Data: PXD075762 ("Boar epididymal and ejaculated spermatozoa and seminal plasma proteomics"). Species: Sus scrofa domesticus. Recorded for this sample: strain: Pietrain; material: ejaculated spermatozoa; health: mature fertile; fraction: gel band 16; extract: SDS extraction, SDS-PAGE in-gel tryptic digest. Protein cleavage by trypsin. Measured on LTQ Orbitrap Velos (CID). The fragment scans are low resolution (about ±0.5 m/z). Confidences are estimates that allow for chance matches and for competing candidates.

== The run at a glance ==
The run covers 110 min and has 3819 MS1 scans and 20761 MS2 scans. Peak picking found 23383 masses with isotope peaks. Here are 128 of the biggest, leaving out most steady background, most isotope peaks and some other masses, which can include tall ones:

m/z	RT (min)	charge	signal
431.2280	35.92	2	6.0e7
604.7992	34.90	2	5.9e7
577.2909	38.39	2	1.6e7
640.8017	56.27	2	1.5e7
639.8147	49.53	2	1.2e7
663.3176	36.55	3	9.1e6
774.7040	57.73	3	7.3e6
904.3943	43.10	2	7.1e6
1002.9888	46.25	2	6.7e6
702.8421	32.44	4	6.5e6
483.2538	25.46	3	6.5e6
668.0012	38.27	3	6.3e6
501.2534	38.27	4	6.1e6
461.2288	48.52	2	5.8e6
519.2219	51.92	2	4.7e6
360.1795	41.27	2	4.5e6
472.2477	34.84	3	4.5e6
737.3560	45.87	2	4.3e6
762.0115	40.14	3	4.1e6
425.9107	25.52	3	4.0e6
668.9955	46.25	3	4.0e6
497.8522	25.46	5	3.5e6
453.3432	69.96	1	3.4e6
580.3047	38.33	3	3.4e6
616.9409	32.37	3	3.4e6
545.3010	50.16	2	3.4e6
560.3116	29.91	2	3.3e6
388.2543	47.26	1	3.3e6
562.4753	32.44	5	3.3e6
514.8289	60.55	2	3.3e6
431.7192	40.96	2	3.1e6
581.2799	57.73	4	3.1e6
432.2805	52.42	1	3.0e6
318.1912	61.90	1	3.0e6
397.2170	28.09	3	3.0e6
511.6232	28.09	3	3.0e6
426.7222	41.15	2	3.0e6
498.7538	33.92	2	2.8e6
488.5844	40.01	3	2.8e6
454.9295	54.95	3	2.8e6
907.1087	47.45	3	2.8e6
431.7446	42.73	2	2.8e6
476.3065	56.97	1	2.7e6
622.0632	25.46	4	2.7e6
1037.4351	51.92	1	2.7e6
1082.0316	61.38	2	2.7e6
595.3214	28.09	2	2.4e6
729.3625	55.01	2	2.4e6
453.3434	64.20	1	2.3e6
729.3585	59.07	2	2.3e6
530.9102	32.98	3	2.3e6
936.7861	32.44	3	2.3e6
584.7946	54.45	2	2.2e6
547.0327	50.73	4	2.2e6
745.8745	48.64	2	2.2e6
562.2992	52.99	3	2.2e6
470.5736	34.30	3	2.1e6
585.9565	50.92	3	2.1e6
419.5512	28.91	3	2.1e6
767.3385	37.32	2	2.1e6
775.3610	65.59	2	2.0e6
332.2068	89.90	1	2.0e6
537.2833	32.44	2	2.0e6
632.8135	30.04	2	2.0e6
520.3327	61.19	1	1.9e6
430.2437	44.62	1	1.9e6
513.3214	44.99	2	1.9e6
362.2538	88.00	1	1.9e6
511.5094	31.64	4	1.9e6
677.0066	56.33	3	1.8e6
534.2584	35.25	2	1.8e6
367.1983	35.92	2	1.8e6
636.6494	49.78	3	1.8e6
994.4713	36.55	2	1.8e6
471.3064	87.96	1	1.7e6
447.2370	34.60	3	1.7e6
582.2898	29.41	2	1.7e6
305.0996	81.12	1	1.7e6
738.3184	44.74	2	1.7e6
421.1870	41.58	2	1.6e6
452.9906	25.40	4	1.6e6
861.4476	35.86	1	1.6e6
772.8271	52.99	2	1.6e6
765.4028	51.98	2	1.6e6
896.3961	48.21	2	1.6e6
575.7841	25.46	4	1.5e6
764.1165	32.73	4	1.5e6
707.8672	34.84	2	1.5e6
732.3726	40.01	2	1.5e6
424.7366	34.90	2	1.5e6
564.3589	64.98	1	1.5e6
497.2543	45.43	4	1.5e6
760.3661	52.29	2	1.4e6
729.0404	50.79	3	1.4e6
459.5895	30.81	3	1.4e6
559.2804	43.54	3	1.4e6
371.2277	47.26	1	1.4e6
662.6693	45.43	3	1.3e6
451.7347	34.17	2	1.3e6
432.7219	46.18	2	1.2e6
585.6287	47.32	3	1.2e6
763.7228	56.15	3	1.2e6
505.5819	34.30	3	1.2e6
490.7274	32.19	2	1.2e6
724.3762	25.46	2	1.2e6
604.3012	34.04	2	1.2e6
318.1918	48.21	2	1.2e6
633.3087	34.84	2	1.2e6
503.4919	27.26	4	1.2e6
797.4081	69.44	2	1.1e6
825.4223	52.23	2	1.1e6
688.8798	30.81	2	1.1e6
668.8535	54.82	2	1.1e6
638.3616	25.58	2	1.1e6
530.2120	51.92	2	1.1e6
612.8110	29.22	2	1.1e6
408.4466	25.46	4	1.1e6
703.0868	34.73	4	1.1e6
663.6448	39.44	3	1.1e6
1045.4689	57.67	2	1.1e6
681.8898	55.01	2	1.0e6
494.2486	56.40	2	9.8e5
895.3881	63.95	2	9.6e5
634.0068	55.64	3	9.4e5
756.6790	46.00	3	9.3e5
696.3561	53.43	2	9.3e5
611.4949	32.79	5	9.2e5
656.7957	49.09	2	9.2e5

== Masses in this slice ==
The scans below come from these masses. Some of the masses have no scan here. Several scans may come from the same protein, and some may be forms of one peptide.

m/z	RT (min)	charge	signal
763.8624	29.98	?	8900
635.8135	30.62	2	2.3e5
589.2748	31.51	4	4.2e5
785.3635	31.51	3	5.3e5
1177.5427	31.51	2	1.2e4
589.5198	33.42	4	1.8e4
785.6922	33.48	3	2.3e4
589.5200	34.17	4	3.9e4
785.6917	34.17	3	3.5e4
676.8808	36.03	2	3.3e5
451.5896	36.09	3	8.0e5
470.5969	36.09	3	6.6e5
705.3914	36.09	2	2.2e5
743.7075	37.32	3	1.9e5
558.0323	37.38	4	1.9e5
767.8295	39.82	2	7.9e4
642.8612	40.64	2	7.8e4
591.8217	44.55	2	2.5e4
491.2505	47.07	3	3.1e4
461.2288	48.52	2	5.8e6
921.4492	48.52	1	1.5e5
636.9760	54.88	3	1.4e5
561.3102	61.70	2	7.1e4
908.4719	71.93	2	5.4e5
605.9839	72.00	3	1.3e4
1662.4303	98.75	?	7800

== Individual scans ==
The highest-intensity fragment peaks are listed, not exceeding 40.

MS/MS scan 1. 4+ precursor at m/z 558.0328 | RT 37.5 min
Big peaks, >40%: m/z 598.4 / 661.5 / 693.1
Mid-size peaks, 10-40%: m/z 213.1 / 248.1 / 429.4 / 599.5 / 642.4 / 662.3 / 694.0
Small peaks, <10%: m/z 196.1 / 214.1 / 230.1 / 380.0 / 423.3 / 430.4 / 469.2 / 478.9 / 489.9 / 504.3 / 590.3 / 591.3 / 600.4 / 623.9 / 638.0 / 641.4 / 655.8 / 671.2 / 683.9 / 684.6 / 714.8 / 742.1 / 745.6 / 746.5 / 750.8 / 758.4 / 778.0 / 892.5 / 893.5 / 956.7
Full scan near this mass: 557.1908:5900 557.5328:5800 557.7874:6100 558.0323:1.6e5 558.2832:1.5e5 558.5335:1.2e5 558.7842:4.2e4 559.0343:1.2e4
Assignments: [(230.1, "b2-H2O"), (248.1, "b2"), (423.3, "b8^2"), (429.4, "y4"), (430.4, "y4+i"), (590.3, "y16^3"), (642.4, "y18^3"), (661.5, "y19^3"), (693.1, "y13^2"), (745.6, "y7"), (892.5, "y8"), (893.5, "y8+i")]
Possible peptides:
#1 SC[Carbamidomethyl]GGVLRDPPGKIFNSDGPQK	90%

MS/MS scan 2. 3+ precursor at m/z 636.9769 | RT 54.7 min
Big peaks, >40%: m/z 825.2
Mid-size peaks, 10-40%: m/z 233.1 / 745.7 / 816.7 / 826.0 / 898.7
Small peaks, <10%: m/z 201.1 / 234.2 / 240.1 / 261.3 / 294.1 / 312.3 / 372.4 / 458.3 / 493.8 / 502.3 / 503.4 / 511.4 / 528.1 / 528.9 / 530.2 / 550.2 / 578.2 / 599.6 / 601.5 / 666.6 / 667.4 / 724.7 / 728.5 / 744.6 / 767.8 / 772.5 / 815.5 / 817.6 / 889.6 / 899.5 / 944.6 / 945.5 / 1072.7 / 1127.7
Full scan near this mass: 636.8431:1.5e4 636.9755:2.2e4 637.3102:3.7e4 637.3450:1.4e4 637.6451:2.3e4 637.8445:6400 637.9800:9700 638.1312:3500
Assignments: [(233.1, "a2"), (261.3, "b2"), (530.2, "y4-NH3"), (578.2, "b5"), (666.6, "y11^2"), (767.8, "y13^2"), (816.7, "b14-H2O^2 or y14-NH3^2"), (825.2, "y14^2"), (898.7, "y15^2")]
Possible peptides:
#1 IFN[Deamidated]SDGPQKDC[Carbamidomethyl]VWTIK	30%
#2 IFNSDGPQ[Deamidated]KDC[Carbamidomethyl]VWTIK	20%
These differ only in where the modification sits.

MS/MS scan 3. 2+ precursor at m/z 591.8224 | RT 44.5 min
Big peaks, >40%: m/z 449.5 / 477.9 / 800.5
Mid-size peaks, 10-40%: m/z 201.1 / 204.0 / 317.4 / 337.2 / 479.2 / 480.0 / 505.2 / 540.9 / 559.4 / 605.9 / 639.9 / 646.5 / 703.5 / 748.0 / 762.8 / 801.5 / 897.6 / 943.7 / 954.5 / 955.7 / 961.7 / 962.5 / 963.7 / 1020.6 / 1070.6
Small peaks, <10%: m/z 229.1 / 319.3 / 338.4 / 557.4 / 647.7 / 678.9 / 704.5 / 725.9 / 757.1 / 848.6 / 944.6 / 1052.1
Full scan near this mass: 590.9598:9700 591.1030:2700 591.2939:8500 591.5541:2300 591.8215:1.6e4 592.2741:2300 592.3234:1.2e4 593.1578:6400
Assignments: [(201.1, "a2"), (204.0, "y2"), (229.1, "b2"), (317.4, "y3"), (449.5, "y9^2"), (477.9, "y10^2"), (559.4, "y5"), (646.5, "y6"), (703.5, "y7"), (704.5, "y7+i"), (800.5, "y8"), (801.5, "y8+i"), (848.6, "b9-H2O"), (897.6, "y9"), (954.5, "y10"), (961.7, "b10-H2O")]
Possible peptides:
#1 LDGPPGSEIIGK	99%

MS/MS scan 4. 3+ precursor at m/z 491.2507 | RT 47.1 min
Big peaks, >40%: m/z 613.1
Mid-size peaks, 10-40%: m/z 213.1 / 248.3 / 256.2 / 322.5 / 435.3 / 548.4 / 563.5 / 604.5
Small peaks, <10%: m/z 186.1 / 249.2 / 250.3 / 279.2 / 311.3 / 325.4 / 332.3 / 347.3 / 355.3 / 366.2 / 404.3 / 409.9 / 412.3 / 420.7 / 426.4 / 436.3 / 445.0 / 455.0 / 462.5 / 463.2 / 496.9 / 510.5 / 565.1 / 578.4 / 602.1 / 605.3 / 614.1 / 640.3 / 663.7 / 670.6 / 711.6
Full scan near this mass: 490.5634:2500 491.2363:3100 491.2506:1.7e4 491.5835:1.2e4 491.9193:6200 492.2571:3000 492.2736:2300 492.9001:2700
Assignments: [(248.3, "b2"), (322.5, "y2"), (347.3, "b3"), (404.3, "b4"), (435.3, "y3"), (436.3, "y3+i"), (510.5, "b9-H2O^2"), (548.4, "y4"), (563.5, "y9^2"), (613.1, "y10^2")]
Possible peptides:
#1 SC[Carbamidomethyl]VGKYNDLLFR	99%

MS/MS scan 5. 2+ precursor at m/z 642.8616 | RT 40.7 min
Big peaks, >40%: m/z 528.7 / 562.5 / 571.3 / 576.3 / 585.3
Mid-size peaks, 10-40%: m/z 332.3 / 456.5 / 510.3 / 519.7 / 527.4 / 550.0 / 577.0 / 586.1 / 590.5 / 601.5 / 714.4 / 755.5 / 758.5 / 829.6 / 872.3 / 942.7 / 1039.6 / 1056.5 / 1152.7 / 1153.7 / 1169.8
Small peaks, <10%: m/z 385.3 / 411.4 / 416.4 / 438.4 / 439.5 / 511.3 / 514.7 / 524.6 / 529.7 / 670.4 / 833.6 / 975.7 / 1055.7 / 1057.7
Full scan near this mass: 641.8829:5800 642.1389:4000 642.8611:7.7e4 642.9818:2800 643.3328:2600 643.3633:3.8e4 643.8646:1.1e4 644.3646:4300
Assignments: [(438.4, "b4-H2O"), (439.5, "b4-NH3"), (456.5, "b4"), (527.4, "b5"), (528.7, "y9^2"), (758.5, "y6"), (829.6, "y7"), (942.7, "y8 or b8"), (1039.6, "b9-NH3"), (1055.7, "y9"), (1169.8, "b10")]
Possible peptides:
#1 QTIIATEK[Carbamidomethyl]NIP	50%
#2 QTIIATE[Carbamidomethyl]KNIP	20%
These differ only in where the modification sits.

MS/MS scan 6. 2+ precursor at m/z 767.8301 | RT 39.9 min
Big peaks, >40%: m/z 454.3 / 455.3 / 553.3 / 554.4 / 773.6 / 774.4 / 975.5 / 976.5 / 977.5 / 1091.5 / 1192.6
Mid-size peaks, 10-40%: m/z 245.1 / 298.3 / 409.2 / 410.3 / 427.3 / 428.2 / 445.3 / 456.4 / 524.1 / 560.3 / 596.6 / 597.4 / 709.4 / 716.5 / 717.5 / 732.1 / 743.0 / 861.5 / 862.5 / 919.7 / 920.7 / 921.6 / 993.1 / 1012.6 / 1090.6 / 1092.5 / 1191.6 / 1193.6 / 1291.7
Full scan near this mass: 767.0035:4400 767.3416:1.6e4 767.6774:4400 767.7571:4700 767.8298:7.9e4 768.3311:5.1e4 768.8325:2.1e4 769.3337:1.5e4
Assignments: [(245.1, "b2"), (427.3, "b4-H2O"), (445.3, "b4"), (454.3, "y4"), (553.3, "y5"), (560.3, "b5"), (596.6, "y11^2"), (716.5, "y6"), (773.6, "y7"), (975.5, "y9"), (1090.6, "y10"), (1191.6, "y11")]
Possible peptides:
#1 EDVTDN[Deamidated]SGYVSGYK	25%

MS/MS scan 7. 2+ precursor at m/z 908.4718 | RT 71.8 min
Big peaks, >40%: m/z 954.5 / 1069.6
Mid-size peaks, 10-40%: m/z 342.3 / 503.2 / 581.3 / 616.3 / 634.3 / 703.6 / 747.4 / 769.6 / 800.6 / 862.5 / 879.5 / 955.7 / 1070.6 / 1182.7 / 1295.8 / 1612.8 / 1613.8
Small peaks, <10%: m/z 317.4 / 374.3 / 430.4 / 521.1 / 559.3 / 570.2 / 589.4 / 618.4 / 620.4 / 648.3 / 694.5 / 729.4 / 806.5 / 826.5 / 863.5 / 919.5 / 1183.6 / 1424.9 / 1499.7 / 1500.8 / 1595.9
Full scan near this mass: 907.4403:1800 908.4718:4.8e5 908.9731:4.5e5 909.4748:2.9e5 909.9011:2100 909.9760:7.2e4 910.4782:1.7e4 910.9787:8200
Against scan 3, the neutral mass is about 633.30 Da heavier. Shared peaks include that scan's y3, y5, y7, y8 and y10. Shifted by that mass: scan 3's b2 to 862.5 (b7 here).
Assignments: [(317.4, "y3"), (374.3, "b3-H2O"), (430.4, "y4"), (503.2, "b4-H2O"), (559.3, "y5"), (616.3, "b5-H2O"), (634.3, "b5"), (648.3, "y13^2"), (703.6, "y7"), (729.4, "b6-H2O"), (747.4, "b6"), (800.6, "y8"), (862.5, "b7"), (863.5, "b7+i"), (879.5, "y9-H2O"), (919.5, "b8"), (954.5, "y10"), (955.7, "y10+i"), (1069.6, "y11"), (1070.6, "y11+i"), (1182.7, "y12"), (1183.6, "y12+i"), (1295.8, "y13"), (1424.9, "y14"), (1499.7, "b14"), (1500.8, "b14+i"), (1612.8, "b15"), (1613.8, "b15+i")]
Possible peptides:
#1 EYVELLDGPPGSEIIGK	99%

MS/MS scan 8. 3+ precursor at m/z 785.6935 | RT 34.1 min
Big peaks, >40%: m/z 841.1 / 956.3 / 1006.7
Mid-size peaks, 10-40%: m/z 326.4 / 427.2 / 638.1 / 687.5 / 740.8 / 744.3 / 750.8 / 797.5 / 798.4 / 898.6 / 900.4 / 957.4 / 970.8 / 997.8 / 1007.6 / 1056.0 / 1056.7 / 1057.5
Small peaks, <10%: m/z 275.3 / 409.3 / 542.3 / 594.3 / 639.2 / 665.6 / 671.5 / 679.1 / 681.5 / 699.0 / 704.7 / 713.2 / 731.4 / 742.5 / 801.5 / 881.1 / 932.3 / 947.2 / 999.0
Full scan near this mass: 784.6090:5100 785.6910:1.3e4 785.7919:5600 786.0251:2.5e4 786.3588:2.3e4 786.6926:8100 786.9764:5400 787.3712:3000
Assignments: [(275.3, "y2"), (427.2, "b4-H2O"), (542.3, "b5-H2O"), (594.3, "y11^2"), (638.1, "y12^2"), (671.5, "y19^3"), (687.5, "y13^2"), (704.7, "y20^3"), (744.3, "b7-H2O"), (797.5, "y15^2"), (841.1, "y16^2"), (898.6, "y17^2"), (947.2, "y18-H2O^2"), (956.3, "y18^2"), (1006.7, "y19^2"), (1056.0, "y20^2")]
Possible peptides:
#1 EDVTDN[Deamidated]SGYVSGYKGAGTYDKK	85%

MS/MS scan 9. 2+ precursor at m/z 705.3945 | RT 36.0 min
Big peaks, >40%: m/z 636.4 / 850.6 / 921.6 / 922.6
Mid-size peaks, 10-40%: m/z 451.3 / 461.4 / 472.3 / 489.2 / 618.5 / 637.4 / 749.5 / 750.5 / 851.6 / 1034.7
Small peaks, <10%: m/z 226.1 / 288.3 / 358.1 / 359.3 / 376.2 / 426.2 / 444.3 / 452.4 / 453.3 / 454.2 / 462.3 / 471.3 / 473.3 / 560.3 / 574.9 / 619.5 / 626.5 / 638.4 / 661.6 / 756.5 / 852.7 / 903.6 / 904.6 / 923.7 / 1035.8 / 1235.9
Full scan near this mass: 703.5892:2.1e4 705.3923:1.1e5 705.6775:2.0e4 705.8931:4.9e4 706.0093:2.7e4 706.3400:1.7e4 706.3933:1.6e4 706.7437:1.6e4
Assignments: [(288.3, "y2"), (358.1, "b4-H2O"), (376.2, "b4"), (451.3, "y3"), (452.4, "y3+i"), (461.4, "y7^2 or a5"), (471.3, "b5-H2O"), (472.3, "b5-NH3"), (473.3, "b5-NH3+i"), (489.2, "b5"), (560.3, "b6"), (574.9, "y9^2"), (618.5, "y4-H2O or y10^2"), (636.4, "y4"), (637.4, "y4+i"), (749.5, "y5"), (750.5, "y5+i"), (756.5, "b8-H2O"), (850.6, "y6"), (851.6, "y6+i"), (903.6, "y7-H2O"), (921.6, "y7"), (922.6, "y7+i"), (1034.7, "y8"), (1035.8, "y8+i")]
Possible peptides:
#1 SSSNIATIK[Carbamidomethyl]YLR	75%

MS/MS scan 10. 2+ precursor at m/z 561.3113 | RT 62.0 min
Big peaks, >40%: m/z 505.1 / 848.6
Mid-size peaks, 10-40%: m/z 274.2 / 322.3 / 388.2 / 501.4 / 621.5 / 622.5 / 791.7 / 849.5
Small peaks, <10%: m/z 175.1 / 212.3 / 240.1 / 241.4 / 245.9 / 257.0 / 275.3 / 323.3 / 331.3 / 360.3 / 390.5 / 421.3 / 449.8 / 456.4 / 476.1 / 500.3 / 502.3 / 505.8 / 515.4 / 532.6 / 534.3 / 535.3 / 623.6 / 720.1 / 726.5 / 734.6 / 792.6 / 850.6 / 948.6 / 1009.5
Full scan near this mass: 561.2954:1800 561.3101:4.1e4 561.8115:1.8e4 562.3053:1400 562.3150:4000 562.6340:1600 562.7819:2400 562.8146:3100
Assignments: [(175.1, "y1"), (274.2, "b2"), (322.3, "y2"), (331.3, "b3"), (360.3, "a4"), (388.2, "b4"), (421.3, "y3"), (501.4, "b5"), (502.3, "b5+i"), (505.1, "y9^2"), (534.3, "y4"), (535.3, "y4+i"), (621.5, "y5"), (734.6, "y6"), (791.7, "y7"), (792.6, "y7+i"), (848.6, "y8"), (849.5, "y8+i")]
Possible peptides:
#1 IC[Carbamidomethyl]GGISLVFR	99%

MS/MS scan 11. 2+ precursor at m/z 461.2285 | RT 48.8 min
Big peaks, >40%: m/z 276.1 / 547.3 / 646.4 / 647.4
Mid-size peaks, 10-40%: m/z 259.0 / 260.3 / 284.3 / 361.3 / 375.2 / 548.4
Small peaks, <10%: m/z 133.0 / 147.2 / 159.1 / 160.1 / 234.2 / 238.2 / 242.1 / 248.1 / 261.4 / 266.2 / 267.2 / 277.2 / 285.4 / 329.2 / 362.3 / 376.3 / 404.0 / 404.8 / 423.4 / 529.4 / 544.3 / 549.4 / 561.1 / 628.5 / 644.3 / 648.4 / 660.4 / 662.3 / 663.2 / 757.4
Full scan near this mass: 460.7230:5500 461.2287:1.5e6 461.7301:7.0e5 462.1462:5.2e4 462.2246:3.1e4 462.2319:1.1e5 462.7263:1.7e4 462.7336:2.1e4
Assignments: [(147.2, "y1"), (159.1, "imm W"), (248.1, "a2"), (259.0, "b2-NH3"), (260.3, "y2"), (276.1, "b2"), (361.3, "y3"), (362.3, "y3+i"), (375.2, "b3"), (376.3, "b3+i"), (529.4, "y4-H2O"), (547.3, "y4"), (548.4, "y4+i"), (561.1, "b4"), (628.5, "y5-H2O"), (644.3, "b5-H2O"), (646.4, "y5"), (647.4, "y5+i"), (662.3, "b5"), (663.2, "b5+i"), (757.4, "b6-H2O")]
Possible peptides:
#1 DC[Carbamidomethyl]VWTIK	99%

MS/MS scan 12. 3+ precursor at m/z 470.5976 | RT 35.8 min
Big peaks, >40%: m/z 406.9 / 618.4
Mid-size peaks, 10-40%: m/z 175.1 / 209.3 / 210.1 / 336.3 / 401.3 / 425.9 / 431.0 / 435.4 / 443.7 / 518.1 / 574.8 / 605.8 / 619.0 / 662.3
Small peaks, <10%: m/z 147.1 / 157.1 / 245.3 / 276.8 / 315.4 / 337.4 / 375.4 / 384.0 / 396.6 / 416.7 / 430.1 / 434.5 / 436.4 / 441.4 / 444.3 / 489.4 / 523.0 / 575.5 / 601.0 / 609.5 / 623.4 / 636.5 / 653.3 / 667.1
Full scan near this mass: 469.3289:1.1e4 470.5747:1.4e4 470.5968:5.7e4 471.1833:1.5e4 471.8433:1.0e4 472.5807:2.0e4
Assignments: [(147.1, "a2"), (175.1, "y1 or b2"), (375.4, "y5^2"), (384.0, "y9^3"), (406.9, "y10-H2O^3"), (425.9, "y6^2"), (489.4, "b5"), (518.1, "y8^2"), (574.8, "y9^2"), (609.5, "b11-H2O^2 or y10-H2O^2"), (636.5, "y4"), (662.3, "y11^2")]
Possible peptides:
#1 SSSNIATIK[Carbamidomethyl]YLR	70%

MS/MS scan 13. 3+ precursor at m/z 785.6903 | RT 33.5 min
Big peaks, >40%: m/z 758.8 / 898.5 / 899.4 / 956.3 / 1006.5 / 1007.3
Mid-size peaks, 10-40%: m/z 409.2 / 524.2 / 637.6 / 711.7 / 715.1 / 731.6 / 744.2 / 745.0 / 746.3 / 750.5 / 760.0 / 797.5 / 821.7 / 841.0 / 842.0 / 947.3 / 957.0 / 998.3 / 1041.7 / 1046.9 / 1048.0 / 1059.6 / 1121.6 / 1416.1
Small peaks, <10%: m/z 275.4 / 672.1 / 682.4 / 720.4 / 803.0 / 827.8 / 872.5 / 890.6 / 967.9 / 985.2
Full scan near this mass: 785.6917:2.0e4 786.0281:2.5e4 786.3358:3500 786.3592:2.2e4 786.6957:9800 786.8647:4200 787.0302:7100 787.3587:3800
Same precursor as scan 8. The peaks in common include scan 8's y2, y15^2, y16^2, y17^2, y18^2 and y19^2.
Assignments: [(275.4, "y2"), (744.2, "b7-H2O"), (758.8, "b14^2"), (797.5, "y15^2"), (841.0, "y16^2"), (898.5, "y17^2"), (956.3, "y18^2"), (1006.5, "y19^2")]
Possible peptides:
#1 EDVTDN[Deamidated]SGYVSGYKGAGTYDKK	85%

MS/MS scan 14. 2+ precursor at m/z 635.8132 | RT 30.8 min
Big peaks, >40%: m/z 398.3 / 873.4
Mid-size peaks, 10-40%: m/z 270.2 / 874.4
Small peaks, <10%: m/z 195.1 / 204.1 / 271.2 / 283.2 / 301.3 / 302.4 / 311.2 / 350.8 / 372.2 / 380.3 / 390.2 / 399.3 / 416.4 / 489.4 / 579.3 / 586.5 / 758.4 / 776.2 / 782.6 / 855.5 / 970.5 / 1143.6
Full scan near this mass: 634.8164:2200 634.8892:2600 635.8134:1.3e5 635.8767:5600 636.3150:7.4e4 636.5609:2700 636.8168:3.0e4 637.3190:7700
Assignments: [(283.2, "y3-H2O"), (301.3, "y3"), (372.2, "b4-H2O"), (380.3, "y4-H2O"), (390.2, "b4"), (398.3, "y4"), (399.3, "y4+i"), (758.4, "b7"), (782.6, "y7"), (855.5, "b8-H2O"), (873.4, "b8"), (874.4, "b8+i"), (970.5, "b9")]
Possible peptides:
#1 [Formyl]-SC[Carbamidomethyl]GGVLRDPPGK	90%

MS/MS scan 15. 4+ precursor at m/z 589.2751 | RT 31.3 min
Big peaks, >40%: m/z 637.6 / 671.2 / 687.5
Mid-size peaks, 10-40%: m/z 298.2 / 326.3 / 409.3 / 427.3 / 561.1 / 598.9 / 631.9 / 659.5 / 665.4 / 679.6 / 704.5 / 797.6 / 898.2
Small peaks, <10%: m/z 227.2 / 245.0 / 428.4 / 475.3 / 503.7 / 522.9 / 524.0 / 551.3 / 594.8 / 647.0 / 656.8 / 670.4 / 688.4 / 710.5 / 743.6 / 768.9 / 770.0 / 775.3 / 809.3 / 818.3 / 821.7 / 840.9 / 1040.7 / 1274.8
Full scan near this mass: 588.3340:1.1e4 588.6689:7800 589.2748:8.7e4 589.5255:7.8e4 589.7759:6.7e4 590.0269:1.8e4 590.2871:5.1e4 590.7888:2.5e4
Compared with scan 13, the neutral mass is about 0.98 Da lighter. The peaks in common include scan 13's y15^2, y16^2 and y17^2.
Assignments: [(227.2, "b2-H2O"), (245.0, "b2"), (427.3, "b4-H2O"), (428.4, "b4-H2O+i"), (561.1, "y16^3"), (598.9, "y17^3"), (637.6, "y18^3 or y12^2"), (671.2, "y19^3"), (687.5, "y13^2"), (768.9, "y14^2"), (797.6, "y15^2"), (818.3, "b8"), (840.9, "y16^2"), (898.2, "y17^2"), (1040.7, "b20^2"), (1274.8, "y12")]
Possible peptides:
#1 EDVTDNSGYVSGYKGAGTYDKK	90%

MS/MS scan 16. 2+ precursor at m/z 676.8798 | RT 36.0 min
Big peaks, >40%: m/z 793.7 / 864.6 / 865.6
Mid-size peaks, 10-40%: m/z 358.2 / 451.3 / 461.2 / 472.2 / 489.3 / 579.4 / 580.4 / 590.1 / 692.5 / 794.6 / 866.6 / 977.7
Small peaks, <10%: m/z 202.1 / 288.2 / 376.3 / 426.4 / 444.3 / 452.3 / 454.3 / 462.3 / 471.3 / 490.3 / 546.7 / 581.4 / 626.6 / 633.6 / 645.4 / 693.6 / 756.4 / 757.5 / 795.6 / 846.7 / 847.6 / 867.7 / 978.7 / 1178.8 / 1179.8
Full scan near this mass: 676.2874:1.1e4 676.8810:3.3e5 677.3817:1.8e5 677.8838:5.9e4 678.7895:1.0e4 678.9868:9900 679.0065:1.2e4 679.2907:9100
Assignments: [(288.2, "y2"), (358.2, "b4-H2O"), (376.3, "b4"), (451.3, "y3"), (452.3, "y3+i"), (461.2, "a5"), (471.3, "b5-H2O"), (472.2, "b5-NH3"), (489.3, "b5"), (490.3, "b5+i"), (546.7, "y9^2"), (579.4, "y4"), (590.1, "y10^2 or b11^2"), (633.6, "y11^2"), (692.5, "y5"), (693.6, "y5+i"), (756.4, "b8-H2O"), (793.7, "y6"), (846.7, "y7-H2O"), (864.6, "y7"), (865.6, "y7+i"), (977.7, "y8"), (978.7, "y8+i")]
Possible peptides:
#1 SSSNIATIKYLR	99%

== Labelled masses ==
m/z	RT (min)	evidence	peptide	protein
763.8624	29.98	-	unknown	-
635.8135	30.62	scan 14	[Formyl]-SC[Carbamidomethyl]GGVLRDPPGK	Carbohydrate-binding protein AWN (P26776)
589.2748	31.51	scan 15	EDVTDNSGYVSGYKGAGTYDKK	TPPP2
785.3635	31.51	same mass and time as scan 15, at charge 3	EDVTDNSGYVSGYKGAGTYDKK	TPPP2
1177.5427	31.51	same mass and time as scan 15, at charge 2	EDVTDNSGYVSGYKGAGTYDKK	TPPP2
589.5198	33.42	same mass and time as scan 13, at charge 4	EDVTDN[Deamidated]SGYVSGYKGAGTYDKK	TPPP2
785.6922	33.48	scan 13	EDVTDN[Deamidated]SGYVSGYKGAGTYDKK	TPPP2
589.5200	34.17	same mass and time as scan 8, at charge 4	EDVTDN[Deamidated]SGYVSGYKGAGTYDKK	TPPP2
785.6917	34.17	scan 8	EDVTDN[Deamidated]SGYVSGYKGAGTYDKK	TPPP2
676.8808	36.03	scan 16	SSSNIATIKYLR	Carbohydrate-binding protein AWN (P26776)
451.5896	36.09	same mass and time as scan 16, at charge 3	SSSNIATIKYLR	Carbohydrate-binding protein AWN (P26776)
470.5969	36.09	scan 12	SSSNIATIK[Carbamidomethyl]YLR (uncertain)	Carbohydrate-binding protein AWN (P26776), if the peptide is right
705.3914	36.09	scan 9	SSSNIATIK[Carbamidomethyl]YLR (uncertain)	Carbohydrate-binding protein AWN (P26776), if the peptide is right
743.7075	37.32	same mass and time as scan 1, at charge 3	SC[Carbamidomethyl]GGVLRDPPGKIFNSDGPQK	Carbohydrate-binding protein AWN (P26776)
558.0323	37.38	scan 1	SC[Carbamidomethyl]GGVLRDPPGKIFNSDGPQK	Carbohydrate-binding protein AWN (P26776)
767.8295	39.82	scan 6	EDVTDN[Deamidated]SGYVSGYK (only a guess)	TPPP2, if the peptide is right
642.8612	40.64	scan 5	QTIIATEK[Carbamidomethyl]NIP (uncertain)	Carbohydrate-binding protein AWN (P26776), if the peptide is right
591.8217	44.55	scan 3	LDGPPGSEIIGK	Carbohydrate-binding protein AWN (P26776)
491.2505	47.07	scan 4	SC[Carbamidomethyl]VGKYNDLLFR	ZPBP2
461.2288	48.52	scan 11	DC[Carbamidomethyl]VWTIK	Carbohydrate-binding protein AWN (P26776)
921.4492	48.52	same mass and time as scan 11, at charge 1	DC[Carbamidomethyl]VWTIK	Carbohydrate-binding protein AWN (P26776)
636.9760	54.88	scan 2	IFN[Deamidated]SDGPQKDC[Carbamidomethyl]VWTIK (only a guess)	Carbohydrate-binding protein AWN (P26776), if the peptide is right
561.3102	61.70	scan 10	IC[Carbamidomethyl]GGISLVFR	Carbohydrate-binding protein AWN (P26776)
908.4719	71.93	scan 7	EYVELLDGPPGSEIIGK	Carbohydrate-binding protein AWN (P26776)
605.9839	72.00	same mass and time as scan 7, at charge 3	EYVELLDGPPGSEIIGK	Carbohydrate-binding protein AWN (P26776)
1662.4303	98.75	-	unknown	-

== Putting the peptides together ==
- Scans 1, 3, 7, 10, 11, 14 and 16: 7 peptides of Carbohydrate-binding protein AWN (P26776). These scans cover residues 28-55 and 76-114 of its 153 residues. Scans 2, 5, 9 and 12 may belong here too.